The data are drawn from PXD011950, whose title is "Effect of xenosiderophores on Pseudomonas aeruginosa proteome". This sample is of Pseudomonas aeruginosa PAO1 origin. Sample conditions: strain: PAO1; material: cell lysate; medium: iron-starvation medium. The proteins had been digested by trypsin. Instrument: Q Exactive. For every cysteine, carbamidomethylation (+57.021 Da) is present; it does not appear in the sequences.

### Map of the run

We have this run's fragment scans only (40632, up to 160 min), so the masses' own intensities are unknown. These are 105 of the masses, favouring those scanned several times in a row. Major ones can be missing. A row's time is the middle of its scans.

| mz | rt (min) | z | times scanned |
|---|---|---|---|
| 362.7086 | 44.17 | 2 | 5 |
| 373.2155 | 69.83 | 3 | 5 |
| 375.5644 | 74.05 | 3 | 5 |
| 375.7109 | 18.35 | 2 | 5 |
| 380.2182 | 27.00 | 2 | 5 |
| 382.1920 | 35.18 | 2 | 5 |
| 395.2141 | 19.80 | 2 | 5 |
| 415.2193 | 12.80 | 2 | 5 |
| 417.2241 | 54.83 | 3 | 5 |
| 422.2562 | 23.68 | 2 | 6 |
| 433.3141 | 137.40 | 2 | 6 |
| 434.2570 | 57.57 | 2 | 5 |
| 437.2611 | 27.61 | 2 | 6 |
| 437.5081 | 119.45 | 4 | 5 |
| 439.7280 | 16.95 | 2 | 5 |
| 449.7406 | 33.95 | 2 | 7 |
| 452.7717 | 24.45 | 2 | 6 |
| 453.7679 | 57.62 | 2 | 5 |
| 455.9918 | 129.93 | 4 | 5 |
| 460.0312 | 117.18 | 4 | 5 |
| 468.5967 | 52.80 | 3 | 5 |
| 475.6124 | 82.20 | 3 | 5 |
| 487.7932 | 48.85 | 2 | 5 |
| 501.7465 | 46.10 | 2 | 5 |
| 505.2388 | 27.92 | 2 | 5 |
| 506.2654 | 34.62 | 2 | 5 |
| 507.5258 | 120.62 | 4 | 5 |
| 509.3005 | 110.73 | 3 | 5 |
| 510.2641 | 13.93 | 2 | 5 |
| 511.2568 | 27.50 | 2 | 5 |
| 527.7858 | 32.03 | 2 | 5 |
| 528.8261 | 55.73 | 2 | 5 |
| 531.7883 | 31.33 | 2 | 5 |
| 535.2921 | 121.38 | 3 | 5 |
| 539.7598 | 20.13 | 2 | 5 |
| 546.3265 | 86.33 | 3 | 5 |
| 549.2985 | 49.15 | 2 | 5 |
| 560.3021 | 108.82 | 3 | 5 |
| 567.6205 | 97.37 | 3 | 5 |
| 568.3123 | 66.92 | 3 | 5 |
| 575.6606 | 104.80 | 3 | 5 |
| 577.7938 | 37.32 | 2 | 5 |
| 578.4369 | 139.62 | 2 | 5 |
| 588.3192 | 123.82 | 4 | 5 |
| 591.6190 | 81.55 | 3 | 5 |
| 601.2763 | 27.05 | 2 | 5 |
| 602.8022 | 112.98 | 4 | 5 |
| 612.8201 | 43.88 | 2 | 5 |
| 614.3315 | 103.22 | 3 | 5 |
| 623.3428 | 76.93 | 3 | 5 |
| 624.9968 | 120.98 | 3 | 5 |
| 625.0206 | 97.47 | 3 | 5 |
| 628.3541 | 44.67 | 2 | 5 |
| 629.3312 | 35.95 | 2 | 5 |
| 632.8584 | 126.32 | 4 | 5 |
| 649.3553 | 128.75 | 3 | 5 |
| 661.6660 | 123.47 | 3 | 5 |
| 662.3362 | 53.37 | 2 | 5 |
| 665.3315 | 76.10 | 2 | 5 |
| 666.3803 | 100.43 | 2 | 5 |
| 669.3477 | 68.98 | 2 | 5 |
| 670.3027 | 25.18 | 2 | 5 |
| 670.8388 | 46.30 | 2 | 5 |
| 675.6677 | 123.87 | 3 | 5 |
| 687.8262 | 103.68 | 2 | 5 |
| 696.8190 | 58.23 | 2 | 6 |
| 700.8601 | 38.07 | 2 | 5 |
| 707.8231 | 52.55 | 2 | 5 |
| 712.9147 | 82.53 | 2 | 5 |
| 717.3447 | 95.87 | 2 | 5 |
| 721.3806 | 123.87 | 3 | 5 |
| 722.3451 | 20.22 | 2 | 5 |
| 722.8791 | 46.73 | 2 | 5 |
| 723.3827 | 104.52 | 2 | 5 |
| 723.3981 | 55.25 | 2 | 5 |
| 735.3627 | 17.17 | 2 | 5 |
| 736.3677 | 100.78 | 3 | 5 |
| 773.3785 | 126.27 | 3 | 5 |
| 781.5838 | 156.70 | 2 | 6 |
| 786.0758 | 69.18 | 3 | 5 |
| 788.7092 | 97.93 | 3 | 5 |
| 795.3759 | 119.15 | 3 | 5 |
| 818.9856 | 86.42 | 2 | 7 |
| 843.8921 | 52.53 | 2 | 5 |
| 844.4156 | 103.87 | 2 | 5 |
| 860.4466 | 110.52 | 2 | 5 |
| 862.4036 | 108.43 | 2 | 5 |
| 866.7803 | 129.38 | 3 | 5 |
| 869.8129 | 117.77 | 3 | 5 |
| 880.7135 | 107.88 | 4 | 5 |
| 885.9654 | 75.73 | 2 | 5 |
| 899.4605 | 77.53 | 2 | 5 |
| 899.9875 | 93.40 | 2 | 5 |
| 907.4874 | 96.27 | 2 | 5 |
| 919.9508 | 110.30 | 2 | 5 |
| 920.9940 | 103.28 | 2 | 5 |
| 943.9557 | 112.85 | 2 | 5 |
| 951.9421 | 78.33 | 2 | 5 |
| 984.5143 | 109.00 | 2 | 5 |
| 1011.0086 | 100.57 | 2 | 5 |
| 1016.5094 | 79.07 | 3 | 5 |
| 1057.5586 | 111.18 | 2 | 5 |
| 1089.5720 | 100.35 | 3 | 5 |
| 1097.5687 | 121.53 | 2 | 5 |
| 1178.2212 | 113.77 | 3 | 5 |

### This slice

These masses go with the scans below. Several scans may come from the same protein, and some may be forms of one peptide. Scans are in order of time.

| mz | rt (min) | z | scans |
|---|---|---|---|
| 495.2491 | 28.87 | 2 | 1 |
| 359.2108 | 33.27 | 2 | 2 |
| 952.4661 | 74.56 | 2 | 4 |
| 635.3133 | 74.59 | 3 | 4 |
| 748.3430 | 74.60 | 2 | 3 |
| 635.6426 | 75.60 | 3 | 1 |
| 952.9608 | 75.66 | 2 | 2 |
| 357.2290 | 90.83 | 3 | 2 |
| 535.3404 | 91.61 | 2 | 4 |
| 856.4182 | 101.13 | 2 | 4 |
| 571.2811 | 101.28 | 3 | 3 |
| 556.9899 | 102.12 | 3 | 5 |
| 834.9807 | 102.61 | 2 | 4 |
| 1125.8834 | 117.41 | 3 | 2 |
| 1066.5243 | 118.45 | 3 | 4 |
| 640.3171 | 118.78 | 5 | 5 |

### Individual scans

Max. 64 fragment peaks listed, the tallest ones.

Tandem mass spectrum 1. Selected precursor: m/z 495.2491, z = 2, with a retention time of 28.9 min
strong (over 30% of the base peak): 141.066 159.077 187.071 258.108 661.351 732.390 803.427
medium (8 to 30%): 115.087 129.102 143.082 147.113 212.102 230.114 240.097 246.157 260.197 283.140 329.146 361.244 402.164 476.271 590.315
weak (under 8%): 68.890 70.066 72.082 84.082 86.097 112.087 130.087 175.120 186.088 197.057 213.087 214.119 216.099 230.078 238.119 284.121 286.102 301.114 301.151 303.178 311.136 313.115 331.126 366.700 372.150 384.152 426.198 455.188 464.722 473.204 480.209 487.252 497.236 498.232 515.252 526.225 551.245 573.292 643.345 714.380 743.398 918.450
Proposed peptide: ADAAANDTLK
Posterior probability: 0.99
Identified fragments: 84.082 is imm(K-17); 86.097 is imm(L/I); 115.087 is int. AA-28; 129.102 is y(1)-18; 130.087 is y(1)-17; 143.082 is int. AA; 147.113 is y(1); 159.077 is a(2); 186.088 is int. AN; 187.071 is b(2); 214.119 is int. AAA; 230.078 is int. ND; 230.114 is a(3); 240.097 is b(3)-18; 258.108 is b(3); 260.197 is y(2); 301.114 is int. AND; 301.151 is a(4); 311.136 is b(4)-18; 313.115 is int. NDT-18; 329.146 is b(4); 331.126 is int. NDT; 361.244 is y(3); 366.700 is y(7)^2; 372.150 is int. AAND; 402.164 is int. ANDT; 476.271 is y(4); 573.292 is y(5)-17; 590.315 is y(5); 643.345 is y(6)-18; 661.351 is y(6); 714.380 is y(7)-18; 732.390 is y(7); 803.427 is y(8); 918.450 is y(9)

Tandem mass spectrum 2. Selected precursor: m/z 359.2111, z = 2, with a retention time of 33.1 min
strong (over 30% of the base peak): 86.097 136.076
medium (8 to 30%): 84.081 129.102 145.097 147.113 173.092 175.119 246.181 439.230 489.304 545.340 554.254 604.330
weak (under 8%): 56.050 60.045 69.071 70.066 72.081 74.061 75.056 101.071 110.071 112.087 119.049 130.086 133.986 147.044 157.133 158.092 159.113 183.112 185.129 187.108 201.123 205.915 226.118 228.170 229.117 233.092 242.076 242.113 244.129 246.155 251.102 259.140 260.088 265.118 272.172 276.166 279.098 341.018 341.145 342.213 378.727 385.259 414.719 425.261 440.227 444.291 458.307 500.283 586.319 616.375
Proposed peptide: IDGSVVK
Posterior probability: 0.95
Identified fragments: 60.045 is imm(S); 72.081 is imm(V); 84.081 is imm(K-17); 86.097 is imm(L/I); 129.102 is y(1)-18; 130.086 is y(1)-17; 147.113 is y(1); 201.123 is a(2); 226.118 is int. GSV-18; 228.170 is y(2)-18; 229.117 is b(2); 242.076 is int. DGS-18; 244.129 is int. GSV; 246.181 is y(2); 260.088 is int. DGS; 489.304 is y(5); 586.319 is y(6)-18; 604.330 is y(6)

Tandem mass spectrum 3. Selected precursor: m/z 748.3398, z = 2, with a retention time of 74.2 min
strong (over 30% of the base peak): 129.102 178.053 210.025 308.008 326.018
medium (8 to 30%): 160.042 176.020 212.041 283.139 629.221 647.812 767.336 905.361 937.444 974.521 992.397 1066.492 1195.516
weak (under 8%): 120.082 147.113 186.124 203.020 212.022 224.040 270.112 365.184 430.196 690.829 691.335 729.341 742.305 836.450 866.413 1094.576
Proposed peptide: DGKEEAVTWDSMK
Posterior probability: 0.99
Identified fragments: 129.102 is y(1)-18; 147.113 is y(1); 283.139 is b(3)-18; 365.184 is y(3); 430.196 is b(4); 690.829 is y(12)^2; 691.335 is y(12)^2 13C; 729.341 is b(7); 767.336 is y(6); 866.413 is y(7); 937.444 is y(8); 1066.492 is y(9); 1195.516 is y(10)

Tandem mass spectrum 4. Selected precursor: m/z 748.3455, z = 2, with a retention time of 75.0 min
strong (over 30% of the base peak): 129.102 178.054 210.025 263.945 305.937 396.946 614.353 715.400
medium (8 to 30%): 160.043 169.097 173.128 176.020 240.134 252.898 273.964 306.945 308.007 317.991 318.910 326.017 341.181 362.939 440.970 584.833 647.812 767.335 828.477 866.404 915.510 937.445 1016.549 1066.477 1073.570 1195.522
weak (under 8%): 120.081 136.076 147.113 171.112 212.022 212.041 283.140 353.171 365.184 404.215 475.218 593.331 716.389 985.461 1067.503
The same precursor as scan 3. The peaks in common include that scan's y(1), y(3), y(6), y(7), y(8), y(9) and y(10).
Proposed peptide: DGKEEAVTWDSMK
Posterior probability: 0.90
Identified fragments: 129.102 is y(1)-18; 147.113 is y(1); 283.140 is b(3)-18; 365.184 is y(3); 767.335 is y(6); 866.404 is y(7); 937.445 is y(8); 1066.477 is y(9); 1195.522 is y(10)

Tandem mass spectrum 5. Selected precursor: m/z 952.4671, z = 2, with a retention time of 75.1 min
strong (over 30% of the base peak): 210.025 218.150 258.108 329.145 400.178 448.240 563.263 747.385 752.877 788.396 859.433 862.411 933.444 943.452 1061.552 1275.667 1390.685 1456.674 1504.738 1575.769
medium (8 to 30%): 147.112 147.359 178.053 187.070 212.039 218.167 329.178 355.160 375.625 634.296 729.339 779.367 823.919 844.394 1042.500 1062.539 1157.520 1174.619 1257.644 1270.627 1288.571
Against scan 1, this peptide measures about 914.44 Da heavier. The peaks in common include scan 1's b(2), b(3), b(4) and y(1). Moved by the same mass: scan 1's y(2) to 1174.619 (y(11) here), y(3) to 1275.667 (y(12) here), y(4) to 1390.685 (y(13) here), y(5) to 1504.738 (y(14) here), y(6) to 1575.769 (y(15) here).
Proposed peptide: ADAAANDTLKADLADTEAK
Posterior probability: 0.99
Identified fragments: 147.112 is y(1); 187.070 is b(2); 218.150 is y(2); 258.108 is b(3); 329.145 is b(4); 329.178 is y(3)-18; 400.178 is b(5); 448.240 is y(4); 563.263 is y(5); 634.296 is y(6); 747.385 is y(7); 752.877 is y(14)^2; 779.367 is b(16)^2; 788.396 is y(15)^2; 823.919 is y(16)^2; 844.394 is y(8)-18; 859.433 is y(17)^2; 862.411 is y(8); 933.444 is y(9); 943.452 is precursor-18^2; 1042.500 is b(11); 1061.552 is y(10); 1157.520 is b(12); 1174.619 is y(11); 1257.644 is y(12)-18; 1270.627 is b(13); 1275.667 is y(12); 1390.685 is y(13); 1456.674 is b(15); 1504.738 is y(14); 1575.769 is y(15)

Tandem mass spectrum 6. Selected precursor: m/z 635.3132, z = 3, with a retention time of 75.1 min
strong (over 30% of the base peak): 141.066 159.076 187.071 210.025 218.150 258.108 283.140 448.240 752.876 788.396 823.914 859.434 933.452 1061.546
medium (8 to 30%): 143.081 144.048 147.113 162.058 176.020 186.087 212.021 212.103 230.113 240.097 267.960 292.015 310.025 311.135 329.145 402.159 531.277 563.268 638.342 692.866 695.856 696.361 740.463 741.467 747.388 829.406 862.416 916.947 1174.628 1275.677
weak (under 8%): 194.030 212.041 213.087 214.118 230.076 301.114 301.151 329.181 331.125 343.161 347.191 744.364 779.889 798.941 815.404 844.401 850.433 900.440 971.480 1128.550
The same neutral mass as scan 5, in a different charge state and at about the same time. Shared peaks include that scan's y(9), y(10), y(11), y(12), y(14)^2, y(15)^2, y(16)^2 and y(17)^2.
Proposed peptide: ADAAANDTLKADLADTEAK
Posterior probability: 0.99
Identified fragments: 143.081 is int. AA; 147.113 is y(1); 159.076 is a(2); 186.087 is int. AN; 187.071 is b(2); 214.118 is int. AAA; 218.150 is y(2); 230.076 is int. ND; 230.113 is a(3); 240.097 is b(3)-18; 258.108 is b(3); 301.114 is int. AND; 301.151 is a(4); 311.135 is b(4)-18; 329.145 is b(4); 329.181 is y(3)-18; 331.125 is int. NDT; 347.191 is y(3); 402.159 is int. ANDT; 448.240 is y(4); 531.277 is y(10)^2; 563.268 is y(5); 638.342 is y(12)^2; 695.856 is y(13)^2; 696.361 is y(13)^2 13C; 744.364 is y(14)-17^2; 747.388 is y(7); 752.876 is y(14)^2; 779.889 is y(15)-17^2; 788.396 is y(15)^2; 815.404 is y(16)-17^2; 823.914 is y(16)^2; 844.401 is y(8)-18; 850.433 is y(17)-18^2; 859.434 is y(17)^2; 862.416 is y(8); 916.947 is y(18)^2; 933.452 is y(9); 971.480 is b(10); 1061.546 is y(10); 1174.628 is y(11); 1275.677 is y(12)

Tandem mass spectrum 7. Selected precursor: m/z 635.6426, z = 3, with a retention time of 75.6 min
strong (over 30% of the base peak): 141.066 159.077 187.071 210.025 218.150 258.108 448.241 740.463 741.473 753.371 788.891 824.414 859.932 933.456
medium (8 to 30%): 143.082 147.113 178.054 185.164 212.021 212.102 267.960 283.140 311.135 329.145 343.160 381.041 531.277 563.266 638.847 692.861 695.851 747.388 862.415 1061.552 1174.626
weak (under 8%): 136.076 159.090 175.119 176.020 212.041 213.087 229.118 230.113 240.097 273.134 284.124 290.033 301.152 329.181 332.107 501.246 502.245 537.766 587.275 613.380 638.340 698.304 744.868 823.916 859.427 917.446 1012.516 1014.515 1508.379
Compared with scan 5, this peptide measures about 0.99 Da heavier. The peaks in common include that scan's y(2), y(4), y(5), y(7), y(8), y(9), y(10) and y(11). Moved by the same mass, divided by the ion's charge: scan 5's y(14)^2 to 753.371, y(15)^2 to 788.891, y(16)^2 to 824.414, y(17)^2 to 859.932.
Proposed peptide: ADAAAN[Deamidated]DTLKADLADTEAK
Posterior probability: 0.99
Identified fragments: 143.082 is int. AA; 147.113 is y(1); 159.077 is a(2); 187.071 is b(2); 218.150 is y(2); 229.118 is int. DL; 230.113 is a(3); 240.097 is b(3)-18; 258.108 is b(3); 273.134 is y(5)-18^2; 301.152 is a(4); 311.135 is b(4)-18; 329.145 is b(4); 329.181 is y(3)-18; 332.107 is int. N[Deamidated]DT; 448.241 is y(4); 531.277 is y(10)^2; 563.266 is y(5); 638.340 is y(12)^2; 695.851 is y(13)^2; 744.868 is y(14)-17^2; 747.388 is y(7); 753.371 is y(14)^2; 788.891 is y(15)^2; 824.414 is y(16)^2; 859.932 is y(17)^2; 862.415 is y(8); 917.446 is y(18)^2; 933.456 is y(9); 1061.552 is y(10); 1174.626 is y(11)

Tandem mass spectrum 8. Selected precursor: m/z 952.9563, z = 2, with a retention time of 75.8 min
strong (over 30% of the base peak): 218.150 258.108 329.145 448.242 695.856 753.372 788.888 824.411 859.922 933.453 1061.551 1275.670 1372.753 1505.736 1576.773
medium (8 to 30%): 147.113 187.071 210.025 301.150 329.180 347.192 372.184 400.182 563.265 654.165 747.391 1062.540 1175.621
Same neutral mass as scan 7, in a different charge state and at about the same time. Shared peaks include that scan's y(7), y(9), y(10), y(13)^2, y(14)^2, y(15)^2, y(16)^2 and y(17)^2.
Proposed peptide: ADAAAN[Deamidated]DTLKADLADTEAK
Posterior probability: 0.98
Identified fragments: 147.113 is y(1); 187.071 is b(2); 218.150 is y(2); 258.108 is b(3); 301.150 is a(4); 329.145 is b(4); 329.180 is y(3)-18; 347.192 is y(3); 400.182 is b(5); 448.242 is y(4); 563.265 is y(5); 695.856 is y(13)^2; 747.391 is y(7); 753.372 is y(14)^2; 788.888 is y(15)^2; 824.411 is y(16)^2; 859.922 is y(17)^2; 933.453 is y(9); 1061.551 is y(10); 1275.670 is y(12); 1505.736 is y(14); 1576.773 is y(15)

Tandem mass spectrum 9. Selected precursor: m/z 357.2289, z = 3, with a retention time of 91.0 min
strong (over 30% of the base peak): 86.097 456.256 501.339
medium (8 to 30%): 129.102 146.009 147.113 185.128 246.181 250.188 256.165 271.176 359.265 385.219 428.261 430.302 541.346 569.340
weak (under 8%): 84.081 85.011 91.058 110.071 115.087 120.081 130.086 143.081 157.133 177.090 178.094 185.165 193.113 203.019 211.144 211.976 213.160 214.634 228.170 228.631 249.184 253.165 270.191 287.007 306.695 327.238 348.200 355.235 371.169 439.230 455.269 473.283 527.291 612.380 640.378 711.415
Proposed peptide: IRDAIAALVK
Posterior probability: 0.99
Identified fragments: 84.081 is imm(K-17); 86.097 is imm(L/I); 115.087 is int. AA-28; 129.102 is y(1)-18; 130.086 is y(1)-17; 143.081 is int. AA; 147.113 is y(1); 157.133 is int. AI-28; 185.128 is int. AI; 185.165 is int. LV-28; 193.113 is b(3)^2; 213.160 is int. LV; 228.170 is y(2)-18; 228.631 is b(4)^2; 246.181 is y(2); 253.165 is b(2)-17; 256.165 is int. AIA; 270.191 is b(2); 355.235 is int. AALV; 359.265 is y(3); 385.219 is b(3); 428.261 is a(4); 430.302 is y(4); 439.230 is b(4)-17; 456.256 is b(4); 501.339 is y(5); 541.346 is a(5); 569.340 is b(5); 612.380 is a(6); 640.378 is b(6); 711.415 is b(7)

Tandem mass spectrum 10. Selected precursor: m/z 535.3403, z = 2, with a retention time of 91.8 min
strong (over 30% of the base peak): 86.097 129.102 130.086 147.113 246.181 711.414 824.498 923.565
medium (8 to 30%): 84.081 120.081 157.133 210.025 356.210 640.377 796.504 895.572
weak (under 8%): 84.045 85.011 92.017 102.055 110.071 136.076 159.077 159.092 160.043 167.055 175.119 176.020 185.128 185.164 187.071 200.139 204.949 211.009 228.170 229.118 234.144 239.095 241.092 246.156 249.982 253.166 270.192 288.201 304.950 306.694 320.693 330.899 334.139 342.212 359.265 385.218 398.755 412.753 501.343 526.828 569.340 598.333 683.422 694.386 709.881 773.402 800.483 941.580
Same neutral mass as scan 9, at another charge. The peaks in common include scan 9's b(3), b(5), b(6), b(7), y(1), y(2), y(3) and y(5).
Proposed peptide: IRDAIAALVK
Posterior probability: 0.99
Identified fragments: 84.081 is imm(K-17); 86.097 is imm(L/I); 129.102 is y(1)-18; 130.086 is y(1)-17; 147.113 is y(1); 157.133 is int. AI-28; 159.077 is int. DA-28; 185.128 is int. AI; 187.071 is int. DA; 228.170 is y(2)-18; 246.181 is y(2); 253.166 is b(2)-17; 270.192 is b(2); 320.693 is b(6)^2; 356.210 is b(7)^2; 359.265 is y(3); 385.218 is b(3); 412.753 is b(8)^2; 501.343 is y(5); 526.828 is precursor-17^2; 569.340 is b(5); 640.377 is b(6); 683.422 is a(7); 694.386 is b(7)-17; 711.414 is b(7); 796.504 is a(8); 800.483 is y(8); 824.498 is b(8); 895.572 is a(9); 923.565 is b(9)

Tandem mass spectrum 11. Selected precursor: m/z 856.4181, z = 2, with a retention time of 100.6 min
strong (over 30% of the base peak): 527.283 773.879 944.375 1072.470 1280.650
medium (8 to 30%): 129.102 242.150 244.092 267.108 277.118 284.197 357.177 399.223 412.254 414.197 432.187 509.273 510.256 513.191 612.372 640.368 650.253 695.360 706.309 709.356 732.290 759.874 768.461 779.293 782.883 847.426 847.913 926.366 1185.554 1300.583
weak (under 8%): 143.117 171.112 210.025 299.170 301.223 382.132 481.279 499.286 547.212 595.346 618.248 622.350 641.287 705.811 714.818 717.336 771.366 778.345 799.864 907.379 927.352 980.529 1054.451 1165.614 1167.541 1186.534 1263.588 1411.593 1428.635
Proposed peptide: LGIQDLKPDNADHEF
Posterior probability: 0.99
Identified fragments: 143.117 is a(2); 171.112 is b(2); 242.150 is int. IQ; 244.092 is int. QD; 267.108 is int. HE; 277.118 is y(2)-18; 284.197 is b(3); 299.170 is int. GIQ; 357.177 is int. IQD; 382.132 is int. DHE; 412.254 is b(4); 414.197 is int. GIQD; 432.187 is y(3); 499.286 is a(5); 509.273 is b(5)-18; 510.256 is b(5)-17; 513.191 is int. PDNAD; 527.283 is b(5); 547.212 is y(4); 612.372 is a(6); 618.248 is y(5); 622.350 is b(6)-18; 640.368 is b(6); 650.253 is int. PDNADH; 705.811 is y(12)-18^2; 706.309 is y(12)-17^2; 709.356 is b(13)^2; 714.818 is y(12)^2; 732.290 is y(6); 768.461 is b(7); 771.366 is y(13)^2; 773.879 is b(14)^2; 799.864 is y(14)^2; 847.426 is precursor-18^2; 847.913 is precursor-17^2; 926.366 is y(8)-18; 927.352 is y(8)-17; 944.375 is y(8); 980.529 is b(9); 1054.451 is y(9)-18; 1072.470 is y(9); 1165.614 is b(11); 1167.541 is y(10)-18; 1185.554 is y(10); 1280.650 is b(12); 1300.583 is y(11); 1411.593 is y(12)-17; 1428.635 is y(12)

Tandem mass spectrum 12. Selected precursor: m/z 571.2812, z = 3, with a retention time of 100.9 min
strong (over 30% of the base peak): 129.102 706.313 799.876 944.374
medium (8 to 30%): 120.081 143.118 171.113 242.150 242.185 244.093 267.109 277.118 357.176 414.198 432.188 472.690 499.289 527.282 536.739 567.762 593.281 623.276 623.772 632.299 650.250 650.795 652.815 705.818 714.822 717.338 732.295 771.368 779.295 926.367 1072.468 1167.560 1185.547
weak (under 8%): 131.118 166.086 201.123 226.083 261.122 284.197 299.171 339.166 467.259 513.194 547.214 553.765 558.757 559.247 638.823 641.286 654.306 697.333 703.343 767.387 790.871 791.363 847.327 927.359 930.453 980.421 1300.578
The same neutral mass as scan 11, in a different charge state and at about the same time. Recurring here: that scan's y(6), y(8), y(9), y(10), y(11), y(12)^2, y(13)^2 and y(14)^2.
Proposed peptide: LGIQDLKPDNADHEF
Posterior probability: 0.99
Identified fragments: 120.081 is imm(F); 143.118 is a(2); 166.086 is y(1); 171.113 is b(2); 242.150 is int. IQ; 242.185 is int. LK; 244.093 is int. QD; 267.109 is int. HE; 277.118 is y(2)-18; 284.197 is b(3); 299.171 is int. GIQ; 357.176 is int. IQD; 414.198 is int. GIQD; 432.188 is y(3); 472.690 is y(8)^2; 499.289 is a(5); 513.194 is int. PDNAD; 527.282 is b(5); 536.739 is y(9)^2; 547.214 is y(4); 593.281 is y(10)^2; 650.250 is int. PDNADH; 650.795 is y(11)^2; 705.818 is y(12)-18^2; 706.313 is y(12)-17^2; 714.822 is y(12)^2; 732.295 is y(6); 771.368 is y(13)^2; 790.871 is y(14)-18^2; 791.363 is y(14)-17^2; 799.876 is y(14)^2; 847.327 is y(7); 926.367 is y(8)-18; 944.374 is y(8); 1072.468 is y(9); 1185.547 is y(10); 1300.578 is y(11)

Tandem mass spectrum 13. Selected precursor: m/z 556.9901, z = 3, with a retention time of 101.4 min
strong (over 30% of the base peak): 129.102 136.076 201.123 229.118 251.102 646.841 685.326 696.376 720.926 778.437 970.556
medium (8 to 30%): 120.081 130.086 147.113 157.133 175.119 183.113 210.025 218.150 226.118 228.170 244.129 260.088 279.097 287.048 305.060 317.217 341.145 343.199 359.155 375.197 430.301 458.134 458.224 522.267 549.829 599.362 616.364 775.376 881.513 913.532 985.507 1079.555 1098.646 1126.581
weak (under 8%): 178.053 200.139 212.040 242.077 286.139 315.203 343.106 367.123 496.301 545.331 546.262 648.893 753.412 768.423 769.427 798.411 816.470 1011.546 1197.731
Proposed peptide: IDGSVVKGPSLADLVAK
Posterior probability: 0.99
Identified fragments: 129.102 is y(1)-18; 130.086 is y(1)-17; 147.113 is y(1); 200.139 is y(2)-18; 201.123 is a(2); 218.150 is y(2); 226.118 is int. GSV-18; 229.118 is b(2); 242.077 is int. DGS-18; 244.129 is int. GSV; 260.088 is int. DGS; 286.139 is b(3); 317.217 is y(3); 343.199 is int. GSVV; 359.155 is int. DGSV; 430.301 is y(4); 545.331 is y(5); 549.829 is y(11)^2; 599.362 is y(12)^2; 616.364 is y(6); 648.893 is y(13)^2; 720.926 is y(15)^2; 753.412 is b(16)-17^2; 769.427 is y(16)-18^2; 778.437 is y(16)^2; 913.532 is y(9); 970.556 is y(10); 1098.646 is y(11)
Likely co-fragmented peptide: DYVGRPSPLYFAER [z=3] - 175.119 is y(1); 279.097 is b(2); 375.197 is y(3); 522.267 is y(4); 685.326 is y(5); 775.376 is b(7); 798.411 is y(6); 985.507 is b(9); 1079.555 is y(9)

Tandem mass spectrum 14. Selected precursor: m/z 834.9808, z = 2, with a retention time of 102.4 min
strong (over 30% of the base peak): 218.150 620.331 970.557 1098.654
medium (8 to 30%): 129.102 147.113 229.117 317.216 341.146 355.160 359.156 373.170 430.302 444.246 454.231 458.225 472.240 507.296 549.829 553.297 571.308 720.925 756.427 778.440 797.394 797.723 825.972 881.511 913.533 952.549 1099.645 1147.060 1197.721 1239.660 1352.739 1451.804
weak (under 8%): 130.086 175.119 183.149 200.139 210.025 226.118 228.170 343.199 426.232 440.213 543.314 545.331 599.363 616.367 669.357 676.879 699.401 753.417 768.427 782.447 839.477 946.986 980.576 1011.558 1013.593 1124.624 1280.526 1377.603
The same neutral mass as scan 13, at another charge. Recurring here: scan 13's y(6), y(9), y(10), y(11), y(11)^2, y(12)^2, y(15)^2 and y(16)^2.
Proposed peptide: IDGSVVKGPSLADLVAK
Posterior probability: 0.99
Identified fragments: 129.102 is y(1)-18; 130.086 is y(1)-17; 147.113 is y(1); 200.139 is y(2)-18; 218.150 is y(2); 228.170 is int. VK; 229.117 is b(2); 317.216 is y(3); 343.199 is int. GSVV; 355.160 is b(4)-18; 359.156 is int. DGSV; 373.170 is b(4); 430.302 is y(4); 444.246 is a(5); 454.231 is b(5)-18; 472.240 is b(5); 543.314 is a(6); 545.331 is y(5); 549.829 is y(11)^2; 553.297 is b(6)-18; 571.308 is b(6); 599.363 is y(12)^2; 616.367 is y(6); 620.331 is b(13)^2; 676.879 is b(14)^2; 699.401 is b(7); 720.925 is y(15)^2; 753.417 is b(16)-17^2; 756.427 is b(8); 778.440 is y(16)^2; 825.972 is precursor-18^2; 913.533 is y(9); 952.549 is y(10)-18; 970.557 is y(10); 1098.654 is y(11); 1124.624 is b(12); 1197.721 is y(12); 1239.660 is b(13); 1352.739 is b(14); 1451.804 is b(15)

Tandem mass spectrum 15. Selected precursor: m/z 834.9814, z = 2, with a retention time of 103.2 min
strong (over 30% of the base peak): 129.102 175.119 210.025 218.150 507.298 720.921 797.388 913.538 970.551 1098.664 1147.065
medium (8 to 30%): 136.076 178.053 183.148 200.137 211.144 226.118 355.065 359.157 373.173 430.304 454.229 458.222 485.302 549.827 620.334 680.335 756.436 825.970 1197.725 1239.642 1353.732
Same neutral mass as scan 13, in a different charge state, but 2 min later. The peaks in common include that scan's y(2), y(4), y(9), y(10), y(11), y(11)^2 and y(15)^2.
Proposed peptide: IDGSVVKGPSLADLVAK
Posterior probability: 0.99
Identified fragments: 129.102 is y(1)-18; 218.150 is y(2); 359.157 is int. DGSV; 373.173 is b(4); 430.304 is y(4); 454.229 is b(5)-18; 549.827 is y(11)^2; 620.334 is b(13)^2; 720.921 is y(15)^2; 756.436 is b(8); 825.970 is precursor-18^2; 913.538 is y(9); 970.551 is y(10); 1098.664 is y(11); 1197.725 is y(12); 1239.642 is b(13)

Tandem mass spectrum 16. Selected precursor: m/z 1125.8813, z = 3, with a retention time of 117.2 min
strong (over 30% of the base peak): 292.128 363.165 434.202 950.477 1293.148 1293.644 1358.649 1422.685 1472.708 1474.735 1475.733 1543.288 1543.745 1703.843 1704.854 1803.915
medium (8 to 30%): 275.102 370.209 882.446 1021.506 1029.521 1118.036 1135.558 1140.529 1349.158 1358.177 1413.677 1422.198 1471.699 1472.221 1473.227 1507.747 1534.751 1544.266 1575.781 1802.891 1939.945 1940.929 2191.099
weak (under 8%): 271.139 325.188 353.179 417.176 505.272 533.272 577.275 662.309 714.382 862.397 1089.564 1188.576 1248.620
Proposed peptide: YQAAVEEPINASYHVQTPELNAPYIAEMAR
Posterior probability: 0.95
Identified fragments: 271.139 is int. QAA; 275.102 is b(2)-17; 292.128 is b(2); 325.188 is int. PIN; 363.165 is b(3); 370.209 is int. QAAV; 417.176 is b(4)-17; 434.202 is b(4); 505.272 is a(5); 533.272 is b(5); 577.275 is y(5); 662.309 is b(6); 950.477 is y(8); 1021.506 is y(9); 1135.558 is y(10); 1248.620 is y(11); 1293.148 is y(23)^2; 1293.644 is y(23)^2 13C; 1349.158 is y(24)-17^2; 1413.677 is y(25)-17^2; 1422.198 is y(25)^2; 1471.699 is y(26)^2; 1474.735 is y(13); 1475.733 is y(13) 13C; 1575.781 is y(14); 1703.843 is y(15); 1704.854 is y(15) 13C; 1802.891 is y(16); 1939.945 is y(17)

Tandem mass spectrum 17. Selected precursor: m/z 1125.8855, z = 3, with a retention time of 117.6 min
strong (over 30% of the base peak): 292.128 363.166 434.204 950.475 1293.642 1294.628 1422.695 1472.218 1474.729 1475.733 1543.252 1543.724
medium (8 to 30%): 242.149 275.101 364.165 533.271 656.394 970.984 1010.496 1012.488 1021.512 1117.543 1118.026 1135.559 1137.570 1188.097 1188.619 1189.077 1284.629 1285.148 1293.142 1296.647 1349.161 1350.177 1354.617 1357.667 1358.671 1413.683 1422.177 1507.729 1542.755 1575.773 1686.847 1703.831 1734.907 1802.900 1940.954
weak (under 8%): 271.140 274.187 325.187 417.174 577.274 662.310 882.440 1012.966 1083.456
Same precursor as scan 16 and at about the same time. Shared peaks include that scan's y(9), y(10), y(13), y(14), y(15), y(16), y(23)^2 and y(25)^2.
Proposed peptide: YQAAVEEPINASYHVQTPELNAPYIAEMAR
Posterior probability: 0.98
Identified fragments: 242.149 is int. AAV; 271.140 is int. QAA; 275.101 is b(2)-17; 292.128 is b(2); 325.187 is int. PIN; 363.166 is b(3); 417.174 is b(4)-17; 434.204 is b(4); 533.271 is b(5); 577.274 is y(5); 662.310 is b(6); 950.475 is y(8); 1021.512 is y(9); 1117.543 is y(10)-18; 1135.559 is y(10); 1284.629 is y(23)-17^2; 1293.142 is y(23)^2; 1349.161 is y(24)-17^2; 1357.667 is y(24)^2; 1413.683 is y(25)-17^2; 1422.177 is y(25)^2; 1474.729 is y(13); 1475.733 is y(13) 13C; 1542.755 is y(28)^2; 1543.252 is y(28)^2 13C; 1575.773 is y(14); 1703.831 is y(15); 1802.900 is y(16)

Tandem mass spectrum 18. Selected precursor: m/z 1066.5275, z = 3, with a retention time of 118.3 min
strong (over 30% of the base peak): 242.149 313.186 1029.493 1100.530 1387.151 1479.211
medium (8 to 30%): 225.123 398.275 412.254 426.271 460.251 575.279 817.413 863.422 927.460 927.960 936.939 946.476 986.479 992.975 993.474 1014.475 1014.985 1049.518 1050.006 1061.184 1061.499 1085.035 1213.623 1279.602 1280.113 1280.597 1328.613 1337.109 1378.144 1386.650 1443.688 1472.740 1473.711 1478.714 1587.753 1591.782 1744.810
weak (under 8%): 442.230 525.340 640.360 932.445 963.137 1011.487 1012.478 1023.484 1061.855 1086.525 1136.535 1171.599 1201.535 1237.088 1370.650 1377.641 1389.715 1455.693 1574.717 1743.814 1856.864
Proposed peptide: LQAIVDSAEKDGVHFDQMIAPDNKDGQQK
Posterior probability: 0.99
Identified fragments: 225.123 is b(2)-17; 242.149 is b(2); 313.186 is b(3); 398.275 is a(4); 412.254 is int. QAIV; 426.271 is b(4); 460.251 is y(4); 525.340 is b(5); 575.279 is y(5); 640.360 is b(6); 817.413 is y(7); 863.422 is b(16)^2; 927.460 is b(17)^2; 927.960 is b(17)^2 13C; 932.445 is y(8); 992.975 is b(18)^2; 993.474 is b(18)^2 13C; 1011.487 is y(9)-18; 1012.478 is y(9)-17; 1014.475 is y(18)^2; 1014.985 is y(18)^2 13C; 1029.493 is y(9); 1049.518 is b(19)^2; 1085.035 is b(20)^2; 1100.530 is y(10); 1213.623 is y(11); 1279.602 is y(23)^2; 1280.113 is y(23)^2 13C; 1328.613 is y(24)-17^2; 1337.109 is y(24)^2; 1377.641 is y(25)-18^2; 1378.144 is y(25)-17^2; 1386.650 is y(25)^2; 1387.151 is y(25)^2 13C; 1455.693 is y(13)-17; 1478.714 is y(27)^2; 1479.211 is y(27)^2 13C; 1587.753 is y(14)

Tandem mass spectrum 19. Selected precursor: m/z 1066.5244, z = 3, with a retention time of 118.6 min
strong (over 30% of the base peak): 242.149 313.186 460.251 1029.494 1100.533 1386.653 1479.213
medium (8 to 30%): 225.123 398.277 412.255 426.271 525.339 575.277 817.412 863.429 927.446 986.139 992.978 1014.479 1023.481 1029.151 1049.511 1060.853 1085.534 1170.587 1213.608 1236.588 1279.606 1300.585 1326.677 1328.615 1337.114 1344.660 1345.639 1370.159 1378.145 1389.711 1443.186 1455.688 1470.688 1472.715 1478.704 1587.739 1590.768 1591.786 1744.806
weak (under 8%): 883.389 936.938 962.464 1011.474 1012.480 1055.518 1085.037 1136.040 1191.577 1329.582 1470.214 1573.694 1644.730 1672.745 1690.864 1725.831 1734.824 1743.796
Same precursor as scan 18 and at about the same time. Recurring here: that scan's y(10), y(11), y(14), y(18)^2, y(23)^2, y(24)^2, y(25)^2 and y(27)^2.
Proposed peptide: LQAIVDSAEKDGVHFDQMIAPDNKDGQQK
Posterior probability: 0.99
Identified fragments: 225.123 is b(2)-17; 242.149 is b(2); 313.186 is b(3); 398.277 is a(4); 412.255 is int. QAIV; 426.271 is b(4); 460.251 is y(4); 525.339 is b(5); 575.277 is y(5); 817.412 is y(7); 863.429 is b(16)^2; 927.446 is b(17)^2; 962.464 is y(26)^3; 986.139 is y(27)^3; 992.978 is b(18)^2; 1011.474 is y(9)-18; 1012.480 is y(9)-17; 1014.479 is y(18)^2; 1029.494 is y(9); 1049.511 is b(19)^2; 1060.853 is precursor-17^3; 1085.037 is b(20)^2; 1085.534 is b(20)^2 13C; 1100.533 is y(10); 1136.040 is y(20)^2; 1170.587 is b(11); 1191.577 is y(21)-18^2; 1213.608 is y(11); 1279.606 is y(23)^2; 1326.677 is b(13); 1328.615 is y(24)-17^2; 1337.114 is y(24)^2; 1344.660 is y(12); 1378.145 is y(25)-17^2; 1386.653 is y(25)^2; 1443.186 is y(26)^2; 1455.688 is y(13)-17; 1470.214 is y(27)-17^2; 1472.715 is y(13); 1478.704 is y(27)^2; 1479.213 is y(27)^2 13C; 1587.739 is y(14); 1725.831 is b(16); 1734.824 is y(15)

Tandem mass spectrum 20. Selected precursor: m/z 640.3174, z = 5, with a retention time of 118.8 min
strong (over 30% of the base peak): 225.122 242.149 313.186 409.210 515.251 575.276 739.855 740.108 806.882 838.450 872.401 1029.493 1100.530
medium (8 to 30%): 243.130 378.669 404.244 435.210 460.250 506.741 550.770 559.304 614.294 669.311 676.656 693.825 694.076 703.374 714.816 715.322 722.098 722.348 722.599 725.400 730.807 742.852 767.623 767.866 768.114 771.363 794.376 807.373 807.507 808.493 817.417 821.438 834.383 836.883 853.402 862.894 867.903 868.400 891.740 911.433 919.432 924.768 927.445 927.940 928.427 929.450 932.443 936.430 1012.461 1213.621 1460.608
The same neutral mass as scan 19, in a different charge state and at about the same time. The peaks in common include that scan's b(3), b(17)^2, y(4), y(5), y(7), y(9), y(10) and y(11).
Proposed peptide: LQAIVDSAEKDGVHFDQMIAPDNKDGQQK
Posterior probability: 0.99
Identified fragments: 225.122 is b(2)-17; 242.149 is b(2); 313.186 is b(3); 409.210 is y(7)^2; 460.250 is y(4); 506.741 is y(9)-17^2; 515.251 is y(9)^2; 550.770 is y(10)^2; 575.276 is y(5); 676.656 is y(18)^3; 703.374 is y(6); 794.376 is y(14)^2; 817.417 is y(7); 853.402 is y(23)^3; 867.903 is y(15)^2; 868.400 is y(15)^2 13C; 891.740 is y(24)^3; 924.768 is y(25)^3; 927.445 is b(17)^2; 927.940 is b(17)^2 13C; 932.443 is y(8); 936.430 is y(16)^2; 1012.461 is y(9)-17; 1029.493 is y(9); 1100.530 is y(10); 1213.621 is y(11)

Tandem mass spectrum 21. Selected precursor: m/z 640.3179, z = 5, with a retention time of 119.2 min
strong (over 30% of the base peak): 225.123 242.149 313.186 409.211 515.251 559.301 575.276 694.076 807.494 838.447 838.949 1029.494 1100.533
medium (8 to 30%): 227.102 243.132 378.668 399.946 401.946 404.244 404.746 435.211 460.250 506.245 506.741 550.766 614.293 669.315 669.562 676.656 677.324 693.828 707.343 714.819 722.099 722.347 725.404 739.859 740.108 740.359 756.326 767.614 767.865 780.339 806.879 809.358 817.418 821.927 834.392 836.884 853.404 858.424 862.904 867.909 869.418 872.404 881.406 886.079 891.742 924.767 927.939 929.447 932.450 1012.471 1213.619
The same neutral mass as scan 19, in a different charge state. Shared peaks include scan 19's b(2), b(3), y(4), y(5), y(7), y(9), y(10) and y(11).
Proposed peptide: LQAIVDSAEKDGVHFDQMIAPDNKDGQQK
Posterior probability: 0.99
Identified fragments: 225.123 is b(2)-17; 242.149 is b(2); 313.186 is b(3); 409.211 is y(7)^2; 460.250 is y(4); 506.245 is y(9)-18^2; 506.741 is y(9)-17^2; 515.251 is y(9)^2; 550.766 is y(10)^2; 575.276 is y(5); 676.656 is y(18)^3; 817.418 is y(7); 853.404 is y(23)^3; 867.909 is y(15)^2; 891.742 is y(24)^3; 924.767 is y(25)^3; 932.450 is y(8); 1012.471 is y(9)-17; 1029.494 is y(9); 1100.533 is y(10); 1213.619 is y(11)

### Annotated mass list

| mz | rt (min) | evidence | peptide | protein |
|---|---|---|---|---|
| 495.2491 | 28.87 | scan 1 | ADAAANDTLK | icmP |
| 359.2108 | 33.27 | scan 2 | IDGSVVK | icmP |
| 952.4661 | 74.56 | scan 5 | ADAAANDTLKADLADTEAK | icmP |
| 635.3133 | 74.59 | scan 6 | ADAAANDTLKADLADTEAK | icmP |
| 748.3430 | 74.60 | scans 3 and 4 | DGKEEAVTWDSMK | mrcA |
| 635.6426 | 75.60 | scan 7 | ADAAAN[Deamidated]DTLKADLADTEAK | icmP |
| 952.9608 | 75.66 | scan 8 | ADAAAN[Deamidated]DTLKADLADTEAK | icmP |
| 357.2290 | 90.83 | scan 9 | IRDAIAALVK | icmP |
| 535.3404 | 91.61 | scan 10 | IRDAIAALVK | icmP |
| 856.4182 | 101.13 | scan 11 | LGIQDLKPDNADHEF | icmP |
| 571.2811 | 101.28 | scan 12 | LGIQDLKPDNADHEF | icmP |
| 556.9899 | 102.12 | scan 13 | IDGSVVKGPSLADLVAK | icmP |
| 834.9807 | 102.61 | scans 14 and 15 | IDGSVVKGPSLADLVAK | icmP |
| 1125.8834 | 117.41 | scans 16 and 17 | YQAAVEEPINASYHVQTPELNAPYIAEMAR | mrcA |
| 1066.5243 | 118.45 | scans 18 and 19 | LQAIVDSAEKDGVHFDQMIAPDNKDGQQK | icmP |
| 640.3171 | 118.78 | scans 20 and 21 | LQAIVDSAEKDGVHFDQMIAPDNKDGQQK | icmP |

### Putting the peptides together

- Scans 1, 2, 5, 6, 7, 8, 9, 10, 11, 12, 13, 14, 15, 18, 19, 20 and 21: 7 peptides of Insulin-cleaving metalloproteinase outer membrane protein (icmP, Q9HW32). These scans cover residues 346-420 and 432-446 of its 446 residues.
- Scans 3, 4, 16 and 17: 2 peptides of Penicillin-binding protein 1A (mrcA, Q07806). These scans cover residues 240-269 and 363-375 of its 822 residues.